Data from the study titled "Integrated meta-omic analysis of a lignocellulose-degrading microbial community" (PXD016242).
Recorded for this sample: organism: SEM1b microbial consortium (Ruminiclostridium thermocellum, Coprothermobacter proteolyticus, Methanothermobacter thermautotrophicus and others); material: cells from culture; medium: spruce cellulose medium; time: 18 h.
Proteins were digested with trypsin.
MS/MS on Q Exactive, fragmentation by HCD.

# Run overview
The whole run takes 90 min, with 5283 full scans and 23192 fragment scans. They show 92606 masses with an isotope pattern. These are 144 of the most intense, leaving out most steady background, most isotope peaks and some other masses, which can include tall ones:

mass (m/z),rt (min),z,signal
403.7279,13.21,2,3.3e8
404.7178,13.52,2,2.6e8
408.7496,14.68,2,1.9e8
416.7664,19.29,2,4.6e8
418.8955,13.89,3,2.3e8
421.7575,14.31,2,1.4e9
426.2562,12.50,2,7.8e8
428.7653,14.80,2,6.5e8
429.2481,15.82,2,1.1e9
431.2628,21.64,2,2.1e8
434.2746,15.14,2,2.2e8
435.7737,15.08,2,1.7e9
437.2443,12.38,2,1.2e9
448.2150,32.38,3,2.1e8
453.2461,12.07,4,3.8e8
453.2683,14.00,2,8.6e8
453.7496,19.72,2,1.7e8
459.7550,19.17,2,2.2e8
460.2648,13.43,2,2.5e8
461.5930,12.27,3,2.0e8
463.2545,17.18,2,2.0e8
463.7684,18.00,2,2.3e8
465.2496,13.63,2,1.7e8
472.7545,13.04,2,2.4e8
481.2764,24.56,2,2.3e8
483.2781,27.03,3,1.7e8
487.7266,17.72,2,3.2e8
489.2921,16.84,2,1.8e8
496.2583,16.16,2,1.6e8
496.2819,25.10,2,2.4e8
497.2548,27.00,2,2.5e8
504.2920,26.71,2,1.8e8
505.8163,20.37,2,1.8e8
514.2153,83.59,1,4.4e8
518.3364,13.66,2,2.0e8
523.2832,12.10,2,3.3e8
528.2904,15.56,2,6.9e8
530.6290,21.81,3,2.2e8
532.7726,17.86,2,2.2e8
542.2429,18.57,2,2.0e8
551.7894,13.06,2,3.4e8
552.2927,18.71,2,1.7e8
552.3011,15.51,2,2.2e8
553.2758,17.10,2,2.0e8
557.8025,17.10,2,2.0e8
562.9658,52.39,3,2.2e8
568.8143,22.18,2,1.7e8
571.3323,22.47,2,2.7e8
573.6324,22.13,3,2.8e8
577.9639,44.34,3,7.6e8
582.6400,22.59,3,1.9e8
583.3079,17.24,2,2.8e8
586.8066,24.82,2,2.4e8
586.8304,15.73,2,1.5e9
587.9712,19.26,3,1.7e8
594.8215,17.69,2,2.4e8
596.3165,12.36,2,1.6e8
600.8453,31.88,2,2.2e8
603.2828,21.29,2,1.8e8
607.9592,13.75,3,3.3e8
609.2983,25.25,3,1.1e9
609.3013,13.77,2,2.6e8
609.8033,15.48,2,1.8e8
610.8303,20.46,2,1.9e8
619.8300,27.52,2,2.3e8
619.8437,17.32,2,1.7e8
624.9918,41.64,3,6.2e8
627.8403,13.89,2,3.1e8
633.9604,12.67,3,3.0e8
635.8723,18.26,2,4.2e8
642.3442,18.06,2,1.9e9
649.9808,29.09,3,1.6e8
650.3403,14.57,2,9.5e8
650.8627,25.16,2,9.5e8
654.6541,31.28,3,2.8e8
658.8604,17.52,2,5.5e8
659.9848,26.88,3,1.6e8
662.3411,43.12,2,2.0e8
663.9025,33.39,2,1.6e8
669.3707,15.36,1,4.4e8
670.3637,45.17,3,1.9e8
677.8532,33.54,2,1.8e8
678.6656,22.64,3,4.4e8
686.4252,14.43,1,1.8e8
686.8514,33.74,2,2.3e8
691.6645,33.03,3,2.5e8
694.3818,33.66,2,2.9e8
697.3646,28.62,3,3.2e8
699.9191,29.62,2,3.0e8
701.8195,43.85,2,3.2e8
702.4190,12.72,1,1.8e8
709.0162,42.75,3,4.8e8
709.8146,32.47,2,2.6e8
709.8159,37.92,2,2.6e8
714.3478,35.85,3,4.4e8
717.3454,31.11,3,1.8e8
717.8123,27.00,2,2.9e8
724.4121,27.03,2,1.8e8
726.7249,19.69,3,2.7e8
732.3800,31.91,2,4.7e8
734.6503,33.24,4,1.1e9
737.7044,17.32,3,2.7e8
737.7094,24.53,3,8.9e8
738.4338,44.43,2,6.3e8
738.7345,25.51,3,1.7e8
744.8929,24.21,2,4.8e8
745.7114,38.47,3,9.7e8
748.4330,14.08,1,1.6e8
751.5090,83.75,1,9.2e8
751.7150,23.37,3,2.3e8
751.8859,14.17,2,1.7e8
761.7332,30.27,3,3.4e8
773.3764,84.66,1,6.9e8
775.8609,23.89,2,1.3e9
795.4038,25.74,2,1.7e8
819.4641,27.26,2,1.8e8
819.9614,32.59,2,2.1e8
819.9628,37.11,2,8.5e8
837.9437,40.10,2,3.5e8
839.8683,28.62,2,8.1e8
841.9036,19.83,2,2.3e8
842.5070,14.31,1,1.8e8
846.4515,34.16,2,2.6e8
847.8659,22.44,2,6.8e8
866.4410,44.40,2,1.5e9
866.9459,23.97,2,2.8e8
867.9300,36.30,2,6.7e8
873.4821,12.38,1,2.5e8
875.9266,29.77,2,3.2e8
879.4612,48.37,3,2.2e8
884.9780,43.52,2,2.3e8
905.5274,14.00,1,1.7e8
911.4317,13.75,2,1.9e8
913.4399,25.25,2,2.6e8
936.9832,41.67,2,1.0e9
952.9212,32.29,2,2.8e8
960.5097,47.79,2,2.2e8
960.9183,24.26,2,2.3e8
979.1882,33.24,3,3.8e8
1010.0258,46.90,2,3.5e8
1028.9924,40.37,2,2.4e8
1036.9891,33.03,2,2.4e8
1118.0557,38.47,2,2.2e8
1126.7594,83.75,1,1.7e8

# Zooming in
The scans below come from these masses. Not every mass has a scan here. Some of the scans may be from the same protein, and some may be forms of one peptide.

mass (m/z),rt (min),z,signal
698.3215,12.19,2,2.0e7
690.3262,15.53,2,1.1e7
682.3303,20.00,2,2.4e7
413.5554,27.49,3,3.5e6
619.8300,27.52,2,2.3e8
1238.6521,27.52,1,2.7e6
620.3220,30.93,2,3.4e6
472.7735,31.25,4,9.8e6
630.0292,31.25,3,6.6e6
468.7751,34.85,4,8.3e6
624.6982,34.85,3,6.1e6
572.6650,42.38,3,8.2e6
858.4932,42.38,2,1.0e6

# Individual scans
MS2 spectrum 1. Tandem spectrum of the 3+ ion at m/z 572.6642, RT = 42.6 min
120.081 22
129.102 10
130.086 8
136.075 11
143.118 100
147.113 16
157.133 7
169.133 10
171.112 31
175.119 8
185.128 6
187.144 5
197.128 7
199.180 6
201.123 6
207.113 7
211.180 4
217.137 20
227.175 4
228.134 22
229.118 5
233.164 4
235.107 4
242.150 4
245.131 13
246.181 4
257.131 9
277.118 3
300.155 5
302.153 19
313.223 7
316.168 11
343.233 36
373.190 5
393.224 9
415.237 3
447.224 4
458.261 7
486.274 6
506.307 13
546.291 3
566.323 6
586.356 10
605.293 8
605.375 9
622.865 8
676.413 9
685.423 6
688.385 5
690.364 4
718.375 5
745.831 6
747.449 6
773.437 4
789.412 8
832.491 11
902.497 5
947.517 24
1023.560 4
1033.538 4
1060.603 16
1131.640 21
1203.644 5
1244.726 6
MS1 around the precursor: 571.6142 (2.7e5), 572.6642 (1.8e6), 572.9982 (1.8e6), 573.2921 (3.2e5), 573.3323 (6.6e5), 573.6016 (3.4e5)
What each peak is: a2 (143.118); y3 (343.233); b2 (171.112); y8 (947.517); imm F (120.081); b3 (228.134); y10 (1131.640); internal LM-CO (217.137); internal GLM (302.153); y9 (1060.603); y1 (147.113); internal LM (245.131); internal MLA (316.168); y7 (832.491); y1-H2O (129.102); y5 (586.356); internal PV-CO (169.133); y1-NH3 (130.086); y11++ (622.865); internal PV (197.128); internal LA-CO (157.133); y4 (458.261); y10++ (566.323); y11 (1244.726); internal ID-CO (201.123); y6 (685.423); internal LA (185.128); internal ID (229.118); internal AID (300.155); y12++ (688.385); internal AIDF (447.224); y14++ (773.437); y2 (246.181); internal IGLM (415.237)
Putative peptide: GIGLMLAIDFVKDPVK
Probability correct: 0.99
Other candidates: none
Source protein: 4-aminobutyrate aminotransferase (COPRO5265_1072, B5Y9D6, Coprothermobacter proteolyticus)

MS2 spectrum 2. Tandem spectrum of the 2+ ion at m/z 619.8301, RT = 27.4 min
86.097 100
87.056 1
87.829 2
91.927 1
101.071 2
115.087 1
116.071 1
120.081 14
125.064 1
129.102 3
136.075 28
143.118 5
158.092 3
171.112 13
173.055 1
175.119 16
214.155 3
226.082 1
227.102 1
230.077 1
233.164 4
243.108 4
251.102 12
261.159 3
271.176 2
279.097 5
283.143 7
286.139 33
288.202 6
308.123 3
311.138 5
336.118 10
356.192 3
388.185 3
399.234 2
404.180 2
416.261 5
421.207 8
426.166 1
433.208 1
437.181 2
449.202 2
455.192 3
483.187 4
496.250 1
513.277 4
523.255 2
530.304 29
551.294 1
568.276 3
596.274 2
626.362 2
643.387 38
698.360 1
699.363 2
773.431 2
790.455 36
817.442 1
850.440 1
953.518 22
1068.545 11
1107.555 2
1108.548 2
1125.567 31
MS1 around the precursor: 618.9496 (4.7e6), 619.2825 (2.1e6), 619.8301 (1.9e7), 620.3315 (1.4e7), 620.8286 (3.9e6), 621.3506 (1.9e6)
What each peak is: imm L/I (86.097); y5 (643.387); y6 (790.455); b3 (286.139); y9 (1125.567); y4 (530.304); imm Y (136.075); y7 (953.518); y1 (175.119); imm F (120.081); b2 (171.112); internal DY-CO (251.102); y8 (1068.545); internal GDY (336.118); a4 (421.207); internal YF-CO (283.143); y2 (288.202); a2 (143.118); y3 (416.261); internal YF (311.138); internal DY (279.097); internal FI-CO (233.164); internal NQ (243.108); y4-NH3 (513.277); internal GDYF (483.187); internal FI (261.159); internal INQ (356.192); a5 (568.276); y1-NH3 (158.092); y9-NH3 (1108.548); y5-NH3 (626.362); y2-NH3 (271.176); y3-NH3 (399.234); imm Q (101.071); y6-NH3 (773.431); y9-H2O (1107.555); b4 (449.202); b5 (596.274); internal DYF (426.166); imm N (87.056); internal GD (173.055)
Putative peptide: IGDYFINQLR
Probability correct: 0.99
Other candidates: none
Source protein: 4-aminobutyrate aminotransferase (COPRO5265_1072, B5Y9D6, Coprothermobacter proteolyticus)

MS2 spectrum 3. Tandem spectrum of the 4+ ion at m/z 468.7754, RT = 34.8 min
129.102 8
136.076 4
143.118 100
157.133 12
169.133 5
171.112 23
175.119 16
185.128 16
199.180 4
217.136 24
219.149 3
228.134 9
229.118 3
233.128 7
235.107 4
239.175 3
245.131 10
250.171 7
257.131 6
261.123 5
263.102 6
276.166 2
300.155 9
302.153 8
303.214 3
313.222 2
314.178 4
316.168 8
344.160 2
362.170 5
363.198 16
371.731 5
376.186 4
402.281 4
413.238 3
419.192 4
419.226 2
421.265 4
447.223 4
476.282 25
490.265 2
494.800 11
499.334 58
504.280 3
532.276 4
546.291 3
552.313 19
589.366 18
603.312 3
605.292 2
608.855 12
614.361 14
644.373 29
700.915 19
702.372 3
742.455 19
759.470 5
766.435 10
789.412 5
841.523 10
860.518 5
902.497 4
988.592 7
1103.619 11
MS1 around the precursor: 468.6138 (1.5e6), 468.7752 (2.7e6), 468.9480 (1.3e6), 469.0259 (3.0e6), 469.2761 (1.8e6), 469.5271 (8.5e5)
Compared with scan 1, this peptide measures about 156.10 Da heavier. The peaks in common include scan 1's b2 and b3. Moved by the same mass: that scan's y1 to 303.214 (y2 here), y2 to 402.281 (y3 here), y3 to 499.334 (y4 here), y4 to 614.361 (y5 here), y5 to 742.455 (y6 here).
What each peak is: a2 (143.118); y4 (499.334); y11++ (644.373); internal LM-CO (217.136); b2 (171.112); y9++ (552.313); y6 (742.455); y12++ (700.915); y1 (175.119); y5 (614.361); y10++ (608.855); y9 (1103.619); y8++ (494.800); internal LM (245.131); y13++ (766.435); y7 (841.523); internal AID (300.155); b3 (228.134); internal GLM (302.153); internal MLA (316.168); y8 (988.592); y4++ (250.171); internal DF (263.102); internal DFV (362.170); y6++ (371.731); y7++ (421.265); internal DF-CO (235.107); internal AIDF (447.223); internal IDF (376.186); y3 (402.281); y2 (303.214); internal ID (229.118); internal LAID (413.238); internal DFVK (490.265)
Putative peptide: GIGLMLAIDFVKDPVKR
Probability correct: 0.99
Other candidates: none
Source protein: 4-aminobutyrate aminotransferase (COPRO5265_1072, B5Y9D6, Coprothermobacter proteolyticus)
Probable second peptide in the scan: IAVPYTGIILSTR, 3+, precursor 468.61. Ions: b2 (185.128); y2 (276.166); y3 (363.198); y4 (476.282); y5 (589.366); y7 (759.470); y8 (860.518)

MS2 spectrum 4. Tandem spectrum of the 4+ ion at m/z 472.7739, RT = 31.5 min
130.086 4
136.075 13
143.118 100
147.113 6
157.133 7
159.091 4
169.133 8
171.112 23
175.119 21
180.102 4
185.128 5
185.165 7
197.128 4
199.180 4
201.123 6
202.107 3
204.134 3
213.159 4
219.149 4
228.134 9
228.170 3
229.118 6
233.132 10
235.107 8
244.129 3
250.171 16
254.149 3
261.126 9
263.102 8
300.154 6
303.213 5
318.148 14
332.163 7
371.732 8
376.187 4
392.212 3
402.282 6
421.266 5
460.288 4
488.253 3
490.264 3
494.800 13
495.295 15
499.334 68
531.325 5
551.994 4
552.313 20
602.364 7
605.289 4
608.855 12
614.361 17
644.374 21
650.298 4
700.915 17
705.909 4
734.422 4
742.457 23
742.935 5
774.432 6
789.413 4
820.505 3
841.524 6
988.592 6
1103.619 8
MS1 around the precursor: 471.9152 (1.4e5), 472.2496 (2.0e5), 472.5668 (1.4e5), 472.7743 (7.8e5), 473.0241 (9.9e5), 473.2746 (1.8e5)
Compared with scan 3, the neutral mass is about 15.99 Da heavier. The peaks in common include that scan's y7++, y8, y8++, y9, y9++, y10++, y11++ and y12++. Moved by the same mass, divided by the ion's charge: that scan's y13++ to 774.432.
What each peak is: a2 (143.118); y4 (499.334); b2 (171.112); y6 (742.457); y11++ (644.374); y1 (175.119); y9++ (552.313); y5 (614.361); y12++ (700.915); y4++ (250.171); internal GLM[Oxidation] (318.148); y8++ (494.800); y10++ (608.855); internal LM[Oxidation]-CO (233.132); internal LM[Oxidation] (261.126); b3 (228.134); internal DF-CO (235.107); internal PV-CO (169.133); y9 (1103.619); y6++ (371.732); internal DF (263.102); internal LA-CO (157.133); internal M[Oxidation]LA (332.163); y13++ (774.432); y8 (988.592); y7 (841.524); internal ID-CO (201.123); y3 (402.282); internal ID (229.118); internal AID (300.154); y7++ (421.266); internal LA (185.128); y2 (303.213); internal PV (197.128); internal IDF (376.187); internal DFVK (490.264); internal KD (244.129); b5 (488.253); internal VK (228.170)
Putative peptide: GIGLM[Oxidation]LAIDFVKDPVKR
Probability correct: 0.99
Other candidates: none
Source protein: 4-aminobutyrate aminotransferase (COPRO5265_1072, B5Y9D6, Coprothermobacter proteolyticus)

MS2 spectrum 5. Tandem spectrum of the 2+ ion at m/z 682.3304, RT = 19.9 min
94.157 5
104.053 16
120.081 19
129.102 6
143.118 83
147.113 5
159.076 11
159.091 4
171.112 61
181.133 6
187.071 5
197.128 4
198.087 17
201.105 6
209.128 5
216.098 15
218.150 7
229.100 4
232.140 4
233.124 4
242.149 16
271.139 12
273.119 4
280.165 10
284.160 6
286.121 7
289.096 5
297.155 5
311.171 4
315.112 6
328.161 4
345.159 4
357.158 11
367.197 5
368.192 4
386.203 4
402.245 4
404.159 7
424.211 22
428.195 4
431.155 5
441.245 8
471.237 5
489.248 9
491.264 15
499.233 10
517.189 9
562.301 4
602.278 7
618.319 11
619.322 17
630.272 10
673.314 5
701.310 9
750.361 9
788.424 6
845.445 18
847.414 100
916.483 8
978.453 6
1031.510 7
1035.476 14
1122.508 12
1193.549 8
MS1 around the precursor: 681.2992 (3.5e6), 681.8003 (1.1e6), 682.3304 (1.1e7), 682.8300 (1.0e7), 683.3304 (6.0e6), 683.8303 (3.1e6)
What each peak is: y8 (847.414); a2 (143.118); b2 (171.112); y8++ (424.211); y6 (619.322); internal ASG-H2O (198.087); b3 (242.149); imm M (104.053); y4 (491.264); internal ASG (216.098); y10 (1035.476); y11 (1122.508); internal AS (159.076); internal PMGA (357.158); b6-H2O (499.233); internal PMGAC[Carbamidomethyl]L (630.272); y7 (750.361); internal PMGAC[Carbamidomethyl] (517.189); y12 (1193.549); internal GMP (286.121); y2 (218.150); y9 (978.453); internal MP-CO (201.105); y1-H2O (129.102); y1 (147.113); internal GAC[Carbamidomethyl] (289.096); b5-H2O (368.192); internal AC[Carbamidomethyl]L (345.159); internal MP (229.100); y5 (562.301); b5 (386.203); b4-H2O (311.171)
Putative peptide: GIASGMPMGAC[Carbamidomethyl]LAK
Probability correct: 0.99
Other candidates: none
Source protein: 4-aminobutyrate aminotransferase (COPRO5265_1072, B5Y9D6, Coprothermobacter proteolyticus)

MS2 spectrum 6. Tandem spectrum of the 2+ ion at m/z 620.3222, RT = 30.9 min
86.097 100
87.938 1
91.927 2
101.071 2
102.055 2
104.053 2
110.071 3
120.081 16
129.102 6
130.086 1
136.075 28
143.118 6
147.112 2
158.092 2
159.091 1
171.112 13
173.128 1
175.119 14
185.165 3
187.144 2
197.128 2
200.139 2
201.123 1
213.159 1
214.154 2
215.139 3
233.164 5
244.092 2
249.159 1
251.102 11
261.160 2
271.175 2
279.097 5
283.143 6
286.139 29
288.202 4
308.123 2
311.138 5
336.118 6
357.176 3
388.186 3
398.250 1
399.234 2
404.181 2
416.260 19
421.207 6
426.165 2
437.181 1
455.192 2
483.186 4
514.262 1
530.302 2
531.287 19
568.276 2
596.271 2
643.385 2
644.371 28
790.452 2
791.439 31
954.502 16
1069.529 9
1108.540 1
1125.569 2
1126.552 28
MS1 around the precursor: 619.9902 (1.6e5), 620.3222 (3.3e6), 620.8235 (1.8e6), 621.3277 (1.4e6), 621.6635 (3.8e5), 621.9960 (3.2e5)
Against scan 2, the neutral mass is about 0.98 Da heavier. The peaks in common include that scan's b2, b3, b5, y1, y2 and y3. Moved by the same mass: scan 2's y4 to 531.287, y5 to 644.371, y6 to 791.439, y7 to 954.502, y8 to 1069.529.
What each peak is: imm L/I (86.097); y6 (791.439); b3 (286.139); y5 (644.371); y9 (1126.552); imm Y (136.075); y3 (416.260); y4 (531.287); imm F (120.081); y7 (954.502); y1 (175.119); b2 (171.112); internal DY-CO (251.102); y8 (1069.529); internal GDY (336.118); a2 (143.118); internal YF-CO (283.143); internal YF (311.138); internal FI-CO (233.164); internal DY (279.097); y2 (288.202); internal GDYF (483.186); internal IN[Deamidated]Q (357.176); internal N[Deamidated]Q (244.092); y1-NH3 (158.092); internal FI (261.160); y2-NH3 (271.175); b5 (596.271); a5 (568.276); imm Q (101.071); y3-NH3 (399.234); internal DYF (426.165); y9-H2O (1108.540); y3-H2O (398.250); y4-NH3 (514.262)
Putative peptide: IGDYFIN[Deamidated]QLR
Probability correct: 0.99
Other candidates: none
Source protein: 4-aminobutyrate aminotransferase (COPRO5265_1072, B5Y9D6, Coprothermobacter proteolyticus)

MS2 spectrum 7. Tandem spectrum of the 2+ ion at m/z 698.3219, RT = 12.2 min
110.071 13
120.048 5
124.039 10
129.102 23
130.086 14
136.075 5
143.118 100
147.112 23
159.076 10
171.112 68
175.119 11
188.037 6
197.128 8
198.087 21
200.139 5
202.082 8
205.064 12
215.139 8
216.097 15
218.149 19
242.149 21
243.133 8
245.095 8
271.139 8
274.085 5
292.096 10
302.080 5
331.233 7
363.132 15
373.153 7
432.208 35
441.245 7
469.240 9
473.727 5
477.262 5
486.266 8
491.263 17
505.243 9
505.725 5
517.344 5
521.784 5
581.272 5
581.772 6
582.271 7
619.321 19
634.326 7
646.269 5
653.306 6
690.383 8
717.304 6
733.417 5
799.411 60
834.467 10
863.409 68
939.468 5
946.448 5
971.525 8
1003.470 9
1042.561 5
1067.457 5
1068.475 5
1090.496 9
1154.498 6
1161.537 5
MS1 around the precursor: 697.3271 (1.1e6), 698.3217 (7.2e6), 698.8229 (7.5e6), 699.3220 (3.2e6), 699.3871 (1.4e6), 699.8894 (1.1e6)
Relative to scan 5, this peptide measures about 31.98 Da heavier. Recurring here: that scan's b2, b3, y1, y2, y4 and y6. Moved by the same mass: scan 5's y10 to 1067.457, y11 to 1154.498.
What each peak is: a2 (143.118); y8 (863.409); b2 (171.112); y8-CH4SO (799.411); y8++ (432.208); y1-H2O (129.102); y1 (147.112); b3 (242.149); internal ASG-H2O (198.087); y2 (218.149); y6 (619.321); y4 (491.263); internal ASGM[Oxidation] (363.132); internal ASG (216.097); y1-NH3 (130.086); internal GM[Oxidation] (205.064); internal SGM[Oxidation] (292.096); internal AS (159.076); b6-CH4SO (469.240); y11-CH4SO (1090.496); y10-CH4SO (1003.470); internal M[Oxidation]P (245.095); internal PM[Oxidation]GA (373.153); y3 (331.233); y11 (1154.498); y9-CH4SO++ (473.727); internal PM[Oxidation]GAC[Carbamidomethyl]L (646.269); y12-CH4SO (1161.537); internal SGM[Oxidation]-H2O (274.085); y2-H2O (200.139); y9-CH4SO (946.448); y10 (1067.457); y9++ (505.725)
Putative peptide: GIASGM[Oxidation]PM[Oxidation]GAC[Carbamidomethyl]LAK
Probability correct: 0.99
Other candidates: none
Source protein: 4-aminobutyrate aminotransferase (COPRO5265_1072, B5Y9D6, Coprothermobacter proteolyticus)

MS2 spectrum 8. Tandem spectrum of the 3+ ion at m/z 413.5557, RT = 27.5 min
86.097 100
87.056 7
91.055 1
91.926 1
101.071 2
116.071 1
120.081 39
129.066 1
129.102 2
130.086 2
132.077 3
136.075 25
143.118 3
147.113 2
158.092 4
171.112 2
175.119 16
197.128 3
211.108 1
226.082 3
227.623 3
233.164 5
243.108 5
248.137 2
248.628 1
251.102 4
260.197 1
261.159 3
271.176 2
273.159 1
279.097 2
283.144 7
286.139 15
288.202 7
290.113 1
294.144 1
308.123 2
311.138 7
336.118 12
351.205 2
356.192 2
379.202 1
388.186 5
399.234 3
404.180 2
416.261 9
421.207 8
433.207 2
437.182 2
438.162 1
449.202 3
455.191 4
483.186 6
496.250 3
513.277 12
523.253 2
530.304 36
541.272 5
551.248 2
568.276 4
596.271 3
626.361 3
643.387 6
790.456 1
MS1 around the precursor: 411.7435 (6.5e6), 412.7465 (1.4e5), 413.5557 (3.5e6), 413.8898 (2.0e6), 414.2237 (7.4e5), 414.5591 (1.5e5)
The same neutral mass as scan 2, at another charge and at about the same time. The peaks in common include scan 2's b4, b5, y1, y2, y3, y4, y5 and y6.
What each peak is: imm L/I (86.097); imm F (120.081); y4 (530.304); imm Y (136.075); y1 (175.119); b3 (286.139); y4-NH3 (513.277); internal GDY (336.118); y3 (416.261); a4 (421.207); internal YF-CO (283.144); y2 (288.202); imm N (87.056); internal YF (311.138); y5 (643.387); internal GDYF (483.186); internal NQ (243.108); internal FI-CO (233.164); a5 (568.276); internal DY-CO (251.102); y1-NH3 (158.092); b5 (596.271); y5-NH3 (626.361); b4 (449.202); internal FI (261.159); a2 (143.118); y3-NH3 (399.234); y2-NH3 (271.176); b2 (171.112); imm Q (101.071); internal DY (279.097); internal INQ (356.192); y6 (790.456)
Putative peptide: IGDYFINQLR
Probability correct: 0.99
Other candidates: none
Source protein: 4-aminobutyrate aminotransferase (COPRO5265_1072, B5Y9D6, Coprothermobacter proteolyticus)

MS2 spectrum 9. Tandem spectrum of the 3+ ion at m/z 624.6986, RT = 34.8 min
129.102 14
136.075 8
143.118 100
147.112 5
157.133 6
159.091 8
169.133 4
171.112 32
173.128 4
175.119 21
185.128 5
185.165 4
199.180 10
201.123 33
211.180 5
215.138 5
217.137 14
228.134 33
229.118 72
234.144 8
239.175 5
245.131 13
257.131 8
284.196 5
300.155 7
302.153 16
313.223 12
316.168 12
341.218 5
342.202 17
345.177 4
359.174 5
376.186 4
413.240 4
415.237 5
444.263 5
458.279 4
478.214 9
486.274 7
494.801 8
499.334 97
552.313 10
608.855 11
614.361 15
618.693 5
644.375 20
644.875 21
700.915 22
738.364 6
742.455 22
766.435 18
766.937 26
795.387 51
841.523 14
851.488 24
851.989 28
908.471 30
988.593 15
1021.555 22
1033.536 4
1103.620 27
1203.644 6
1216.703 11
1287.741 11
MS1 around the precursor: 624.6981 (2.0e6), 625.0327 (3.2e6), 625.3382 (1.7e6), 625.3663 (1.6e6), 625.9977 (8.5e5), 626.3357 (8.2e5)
Same neutral mass as scan 3, at another charge and at about the same time. The peaks in common include scan 3's y8, y8++, y9, y9++, y10++, y11++, y12++ and y13++.
What each peak is: a2 (143.118); y4 (499.334); b3 (228.134); b2 (171.112); y15++ M+1 (851.989); y9 (1103.620); y13++ M+1 (766.937); y15++ (851.488); y6 (742.455); y12++ (700.915); y11++ M+1 (644.875); y1 (175.119); y11++ (644.375); y13++ (766.435); internal GLM (302.153); y8 (988.593); y5 (614.361); internal LM-CO (217.137); y7 (841.523); internal LM (245.131); a4 (313.223); internal MLA (316.168); y10++ (608.855); y10 (1216.703); y11 (1287.741); y9++ (552.313); y8++ (494.801); internal AID (300.155); internal LA-CO (157.133); b4 (341.218); internal IGLM (415.237); precursor-H2O+++ (618.693); internal IGL (284.196); internal LA (185.128); internal LAID (413.240); internal IDF (376.186)
Putative peptide: GIGLMLAIDFVKDPVKR
Probability correct: 0.99
Other candidates: none
Source protein: 4-aminobutyrate aminotransferase (COPRO5265_1072, B5Y9D6, Coprothermobacter proteolyticus)
Probable second peptide in the scan: VEIIGLFDESK, 2+, precursor 625.34. Ions: y1 (147.112); b2 (229.118); y2 (234.144); b3 (342.202); y4 (478.214); y6 (738.364); y7 (795.387); y8 (908.471); y9 (1021.555)

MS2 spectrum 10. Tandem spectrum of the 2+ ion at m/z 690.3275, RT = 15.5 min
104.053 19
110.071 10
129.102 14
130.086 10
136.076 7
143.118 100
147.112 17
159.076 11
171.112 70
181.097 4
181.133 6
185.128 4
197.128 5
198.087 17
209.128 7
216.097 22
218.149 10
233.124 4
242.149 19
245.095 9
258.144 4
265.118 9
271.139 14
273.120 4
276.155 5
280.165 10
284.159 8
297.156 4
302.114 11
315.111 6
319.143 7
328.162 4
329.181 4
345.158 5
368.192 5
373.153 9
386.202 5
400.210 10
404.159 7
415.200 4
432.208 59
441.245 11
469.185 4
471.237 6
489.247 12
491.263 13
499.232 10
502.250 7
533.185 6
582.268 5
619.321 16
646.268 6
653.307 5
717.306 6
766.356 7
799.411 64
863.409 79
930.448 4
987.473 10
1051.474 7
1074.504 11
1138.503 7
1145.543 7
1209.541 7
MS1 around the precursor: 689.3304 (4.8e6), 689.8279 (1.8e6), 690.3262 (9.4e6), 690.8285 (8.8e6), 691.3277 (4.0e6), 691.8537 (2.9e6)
Against scan 7, the neutral mass is about 15.99 Da lighter. The peaks in common include that scan's b2, b3, y1, y2, y4, y6, y8 and y8++. Moved by the same mass: that scan's y10 to 1051.474, y11 to 1138.503.
What each peak is: a2 (143.118); y8 (863.409); b2 (171.112); y8-CH4SO (799.411); y8++ (432.208); internal ASG (216.097); imm M (104.053); b3 (242.149); internal ASG-H2O (198.087); y1 (147.112); y6 (619.321); y1-H2O (129.102); y4 (491.263); internal AS (159.076); internal PM[Oxidation]G (302.114); y11-CH4SO (1074.504); b6-H2O (499.232); y2 (218.149); y1-NH3 (130.086); y8-CH4SO++ (400.210); y10-CH4SO (987.473); internal SGMP (373.153); internal PM[Oxidation] (245.095); y12 (1209.541); y10 (1051.474); y11 (1138.503); y12-CH4SO (1145.543); y7 (766.356); internal PM[Oxidation]GAC[Carbamidomethyl] (533.185); internal PM[Oxidation]GAC[Carbamidomethyl]L (646.268); y13-NH3++ (653.307); internal AC[Carbamidomethyl]L (345.158); b5-H2O (368.192); b5 (386.202); internal IA (185.128); y9-CH4SO (930.448); b4 (329.181)
Putative peptide: GIASGMPM[Oxidation]GAC[Carbamidomethyl]LAK
Probability correct: 0.99
Other candidates: none
Source protein: 4-aminobutyrate aminotransferase (COPRO5265_1072, B5Y9D6, Coprothermobacter proteolyticus)

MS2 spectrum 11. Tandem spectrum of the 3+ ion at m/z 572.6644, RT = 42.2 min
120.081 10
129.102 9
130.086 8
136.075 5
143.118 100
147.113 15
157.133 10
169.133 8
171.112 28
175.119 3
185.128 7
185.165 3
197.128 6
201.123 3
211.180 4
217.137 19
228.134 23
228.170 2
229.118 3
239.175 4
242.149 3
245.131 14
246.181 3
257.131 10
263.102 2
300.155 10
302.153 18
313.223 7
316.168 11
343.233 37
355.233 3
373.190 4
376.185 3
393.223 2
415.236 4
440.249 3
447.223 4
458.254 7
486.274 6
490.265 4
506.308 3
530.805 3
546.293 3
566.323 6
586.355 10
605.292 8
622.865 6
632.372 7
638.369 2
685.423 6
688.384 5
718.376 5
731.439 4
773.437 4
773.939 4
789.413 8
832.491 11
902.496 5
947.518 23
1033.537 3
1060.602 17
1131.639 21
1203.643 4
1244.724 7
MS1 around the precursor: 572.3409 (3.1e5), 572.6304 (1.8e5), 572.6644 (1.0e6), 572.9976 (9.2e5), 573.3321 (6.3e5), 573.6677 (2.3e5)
Same precursor as scan 1 and at about the same time. The peaks in common include that scan's y8, y9, y10, y10++, y11, y11++, y12++ and y14++.
What each peak is: a2 (143.118); y3 (343.233); b2 (171.112); y8 (947.518); b3 (228.134); y10 (1131.639); internal LM-CO (217.137); internal GLM (302.153); y9 (1060.602); y1 (147.113); internal LM (245.131); internal MLA (316.168); y7 (832.491); internal AID (300.155); internal LA-CO (157.133); imm F (120.081); y5 (586.355); y1-H2O (129.102); internal PV-CO (169.133); y1-NH3 (130.086); internal LA (185.128); y11 (1244.724); y10++ (566.323); y11++ (622.865); y6 (685.423); internal PV (197.128); y12++ (688.384); y14++ M+1 (773.939); internal AIDF (447.223); internal IGLM (415.236); y14++ (773.437); internal DFVK (490.265); y4-H2O (440.249); y2 (246.181); y9++ (530.805); internal IDF (376.185); internal ID (229.118); internal ID-CO (201.123); internal DF (263.102); b7-H2O (638.369); y2-H2O (228.170)
Putative peptide: GIGLMLAIDFVKDPVK
Probability correct: 0.99
Other candidates: none
Source protein: 4-aminobutyrate aminotransferase (COPRO5265_1072, B5Y9D6, Coprothermobacter proteolyticus)

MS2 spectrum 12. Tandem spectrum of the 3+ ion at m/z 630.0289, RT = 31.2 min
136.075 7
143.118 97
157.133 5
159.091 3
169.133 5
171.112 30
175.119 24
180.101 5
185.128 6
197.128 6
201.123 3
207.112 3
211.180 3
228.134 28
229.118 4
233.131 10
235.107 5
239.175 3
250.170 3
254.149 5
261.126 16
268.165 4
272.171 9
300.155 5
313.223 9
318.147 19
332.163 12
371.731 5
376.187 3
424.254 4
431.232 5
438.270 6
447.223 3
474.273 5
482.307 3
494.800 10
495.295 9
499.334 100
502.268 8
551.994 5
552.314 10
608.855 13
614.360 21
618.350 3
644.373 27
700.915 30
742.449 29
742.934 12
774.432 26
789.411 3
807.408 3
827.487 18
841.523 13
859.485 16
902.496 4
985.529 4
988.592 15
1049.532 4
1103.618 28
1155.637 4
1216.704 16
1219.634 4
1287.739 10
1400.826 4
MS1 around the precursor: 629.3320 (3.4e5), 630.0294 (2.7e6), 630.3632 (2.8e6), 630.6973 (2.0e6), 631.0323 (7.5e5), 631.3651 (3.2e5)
The same neutral mass as scan 4, in a different charge state and at about the same time. Recurring here: that scan's y8, y8++, y9, y9++, y10++, y11++, y12++ and y13++.
What each peak is: y4 (499.334); a2 (143.118); y12++ (700.915); b2 (171.112); y6 (742.449); b3 (228.134); y9 (1103.618); y11++ (644.373); y13++ (774.432); y1 (175.119); y5 (614.360); internal GLM[Oxidation] (318.147); y15-CH4SO++ (827.487); y10 (1216.704); y15++ (859.485); internal LM[Oxidation] (261.126); y8 (988.592); y10++ (608.855); y7 (841.523); internal M[Oxidation]LA (332.163); y8++ (494.800); y11 (1287.739); internal LM[Oxidation]-CO (233.131); y9++ (552.314); internal PV (197.128); internal LA (185.128); internal PV-CO (169.133); internal LA-CO (157.133); internal IGLM[Oxidation] (431.232); y6++ (371.731); internal AID (300.155); b5-CH4SO (424.254); internal ID (229.118); y12 (1400.826); internal AIDF (447.223); y4-NH3 (482.307); y4++ (250.170); internal IDF (376.187); internal ID-CO (201.123)
Putative peptide: GIGLM[Oxidation]LAIDFVKDPVKR
Probability correct: 0.99
Other candidates: none
Source protein: 4-aminobutyrate aminotransferase (COPRO5265_1072, B5Y9D6, Coprothermobacter proteolyticus)

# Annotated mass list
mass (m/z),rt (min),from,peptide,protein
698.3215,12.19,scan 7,GIASGM[Oxidation]PM[Oxidation]GAC[Carbamidomethyl]LAK,4-aminobutyrate aminotransferase (B5Y9D6)
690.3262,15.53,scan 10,GIASGMPM[Oxidation]GAC[Carbamidomethyl]LAK,4-aminobutyrate aminotransferase (B5Y9D6)
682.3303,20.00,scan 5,GIASGMPMGAC[Carbamidomethyl]LAK,4-aminobutyrate aminotransferase (B5Y9D6)
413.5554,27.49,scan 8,IGDYFINQLR,4-aminobutyrate aminotransferase (B5Y9D6)
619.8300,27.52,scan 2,IGDYFINQLR,4-aminobutyrate aminotransferase (B5Y9D6)
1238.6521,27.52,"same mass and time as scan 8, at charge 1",IGDYFINQLR,4-aminobutyrate aminotransferase (B5Y9D6)
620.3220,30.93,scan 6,IGDYFIN[Deamidated]QLR,4-aminobutyrate aminotransferase (B5Y9D6)
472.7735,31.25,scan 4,GIGLM[Oxidation]LAIDFVKDPVKR,4-aminobutyrate aminotransferase (B5Y9D6)
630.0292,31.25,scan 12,GIGLM[Oxidation]LAIDFVKDPVKR,4-aminobutyrate aminotransferase (B5Y9D6)
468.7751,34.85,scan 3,GIGLMLAIDFVKDPVKR,4-aminobutyrate aminotransferase (B5Y9D6)
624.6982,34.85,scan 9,GIGLMLAIDFVKDPVKR,4-aminobutyrate aminotransferase (B5Y9D6)
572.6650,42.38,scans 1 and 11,GIGLMLAIDFVKDPVK,4-aminobutyrate aminotransferase (B5Y9D6)
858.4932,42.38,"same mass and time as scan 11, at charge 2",GIGLMLAIDFVKDPVK,4-aminobutyrate aminotransferase (B5Y9D6)

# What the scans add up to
- Scans 1, 2, 3, 4, 5, 6, 7, 8, 9, 10, 11 and 12: 4 peptides of 4-aminobutyrate aminotransferase (COPRO5265_1072, B5Y9D6, Coprothermobacter proteolyticus). These scans cover residues 287-300, 343-352 and 366-382 of its 440 residues.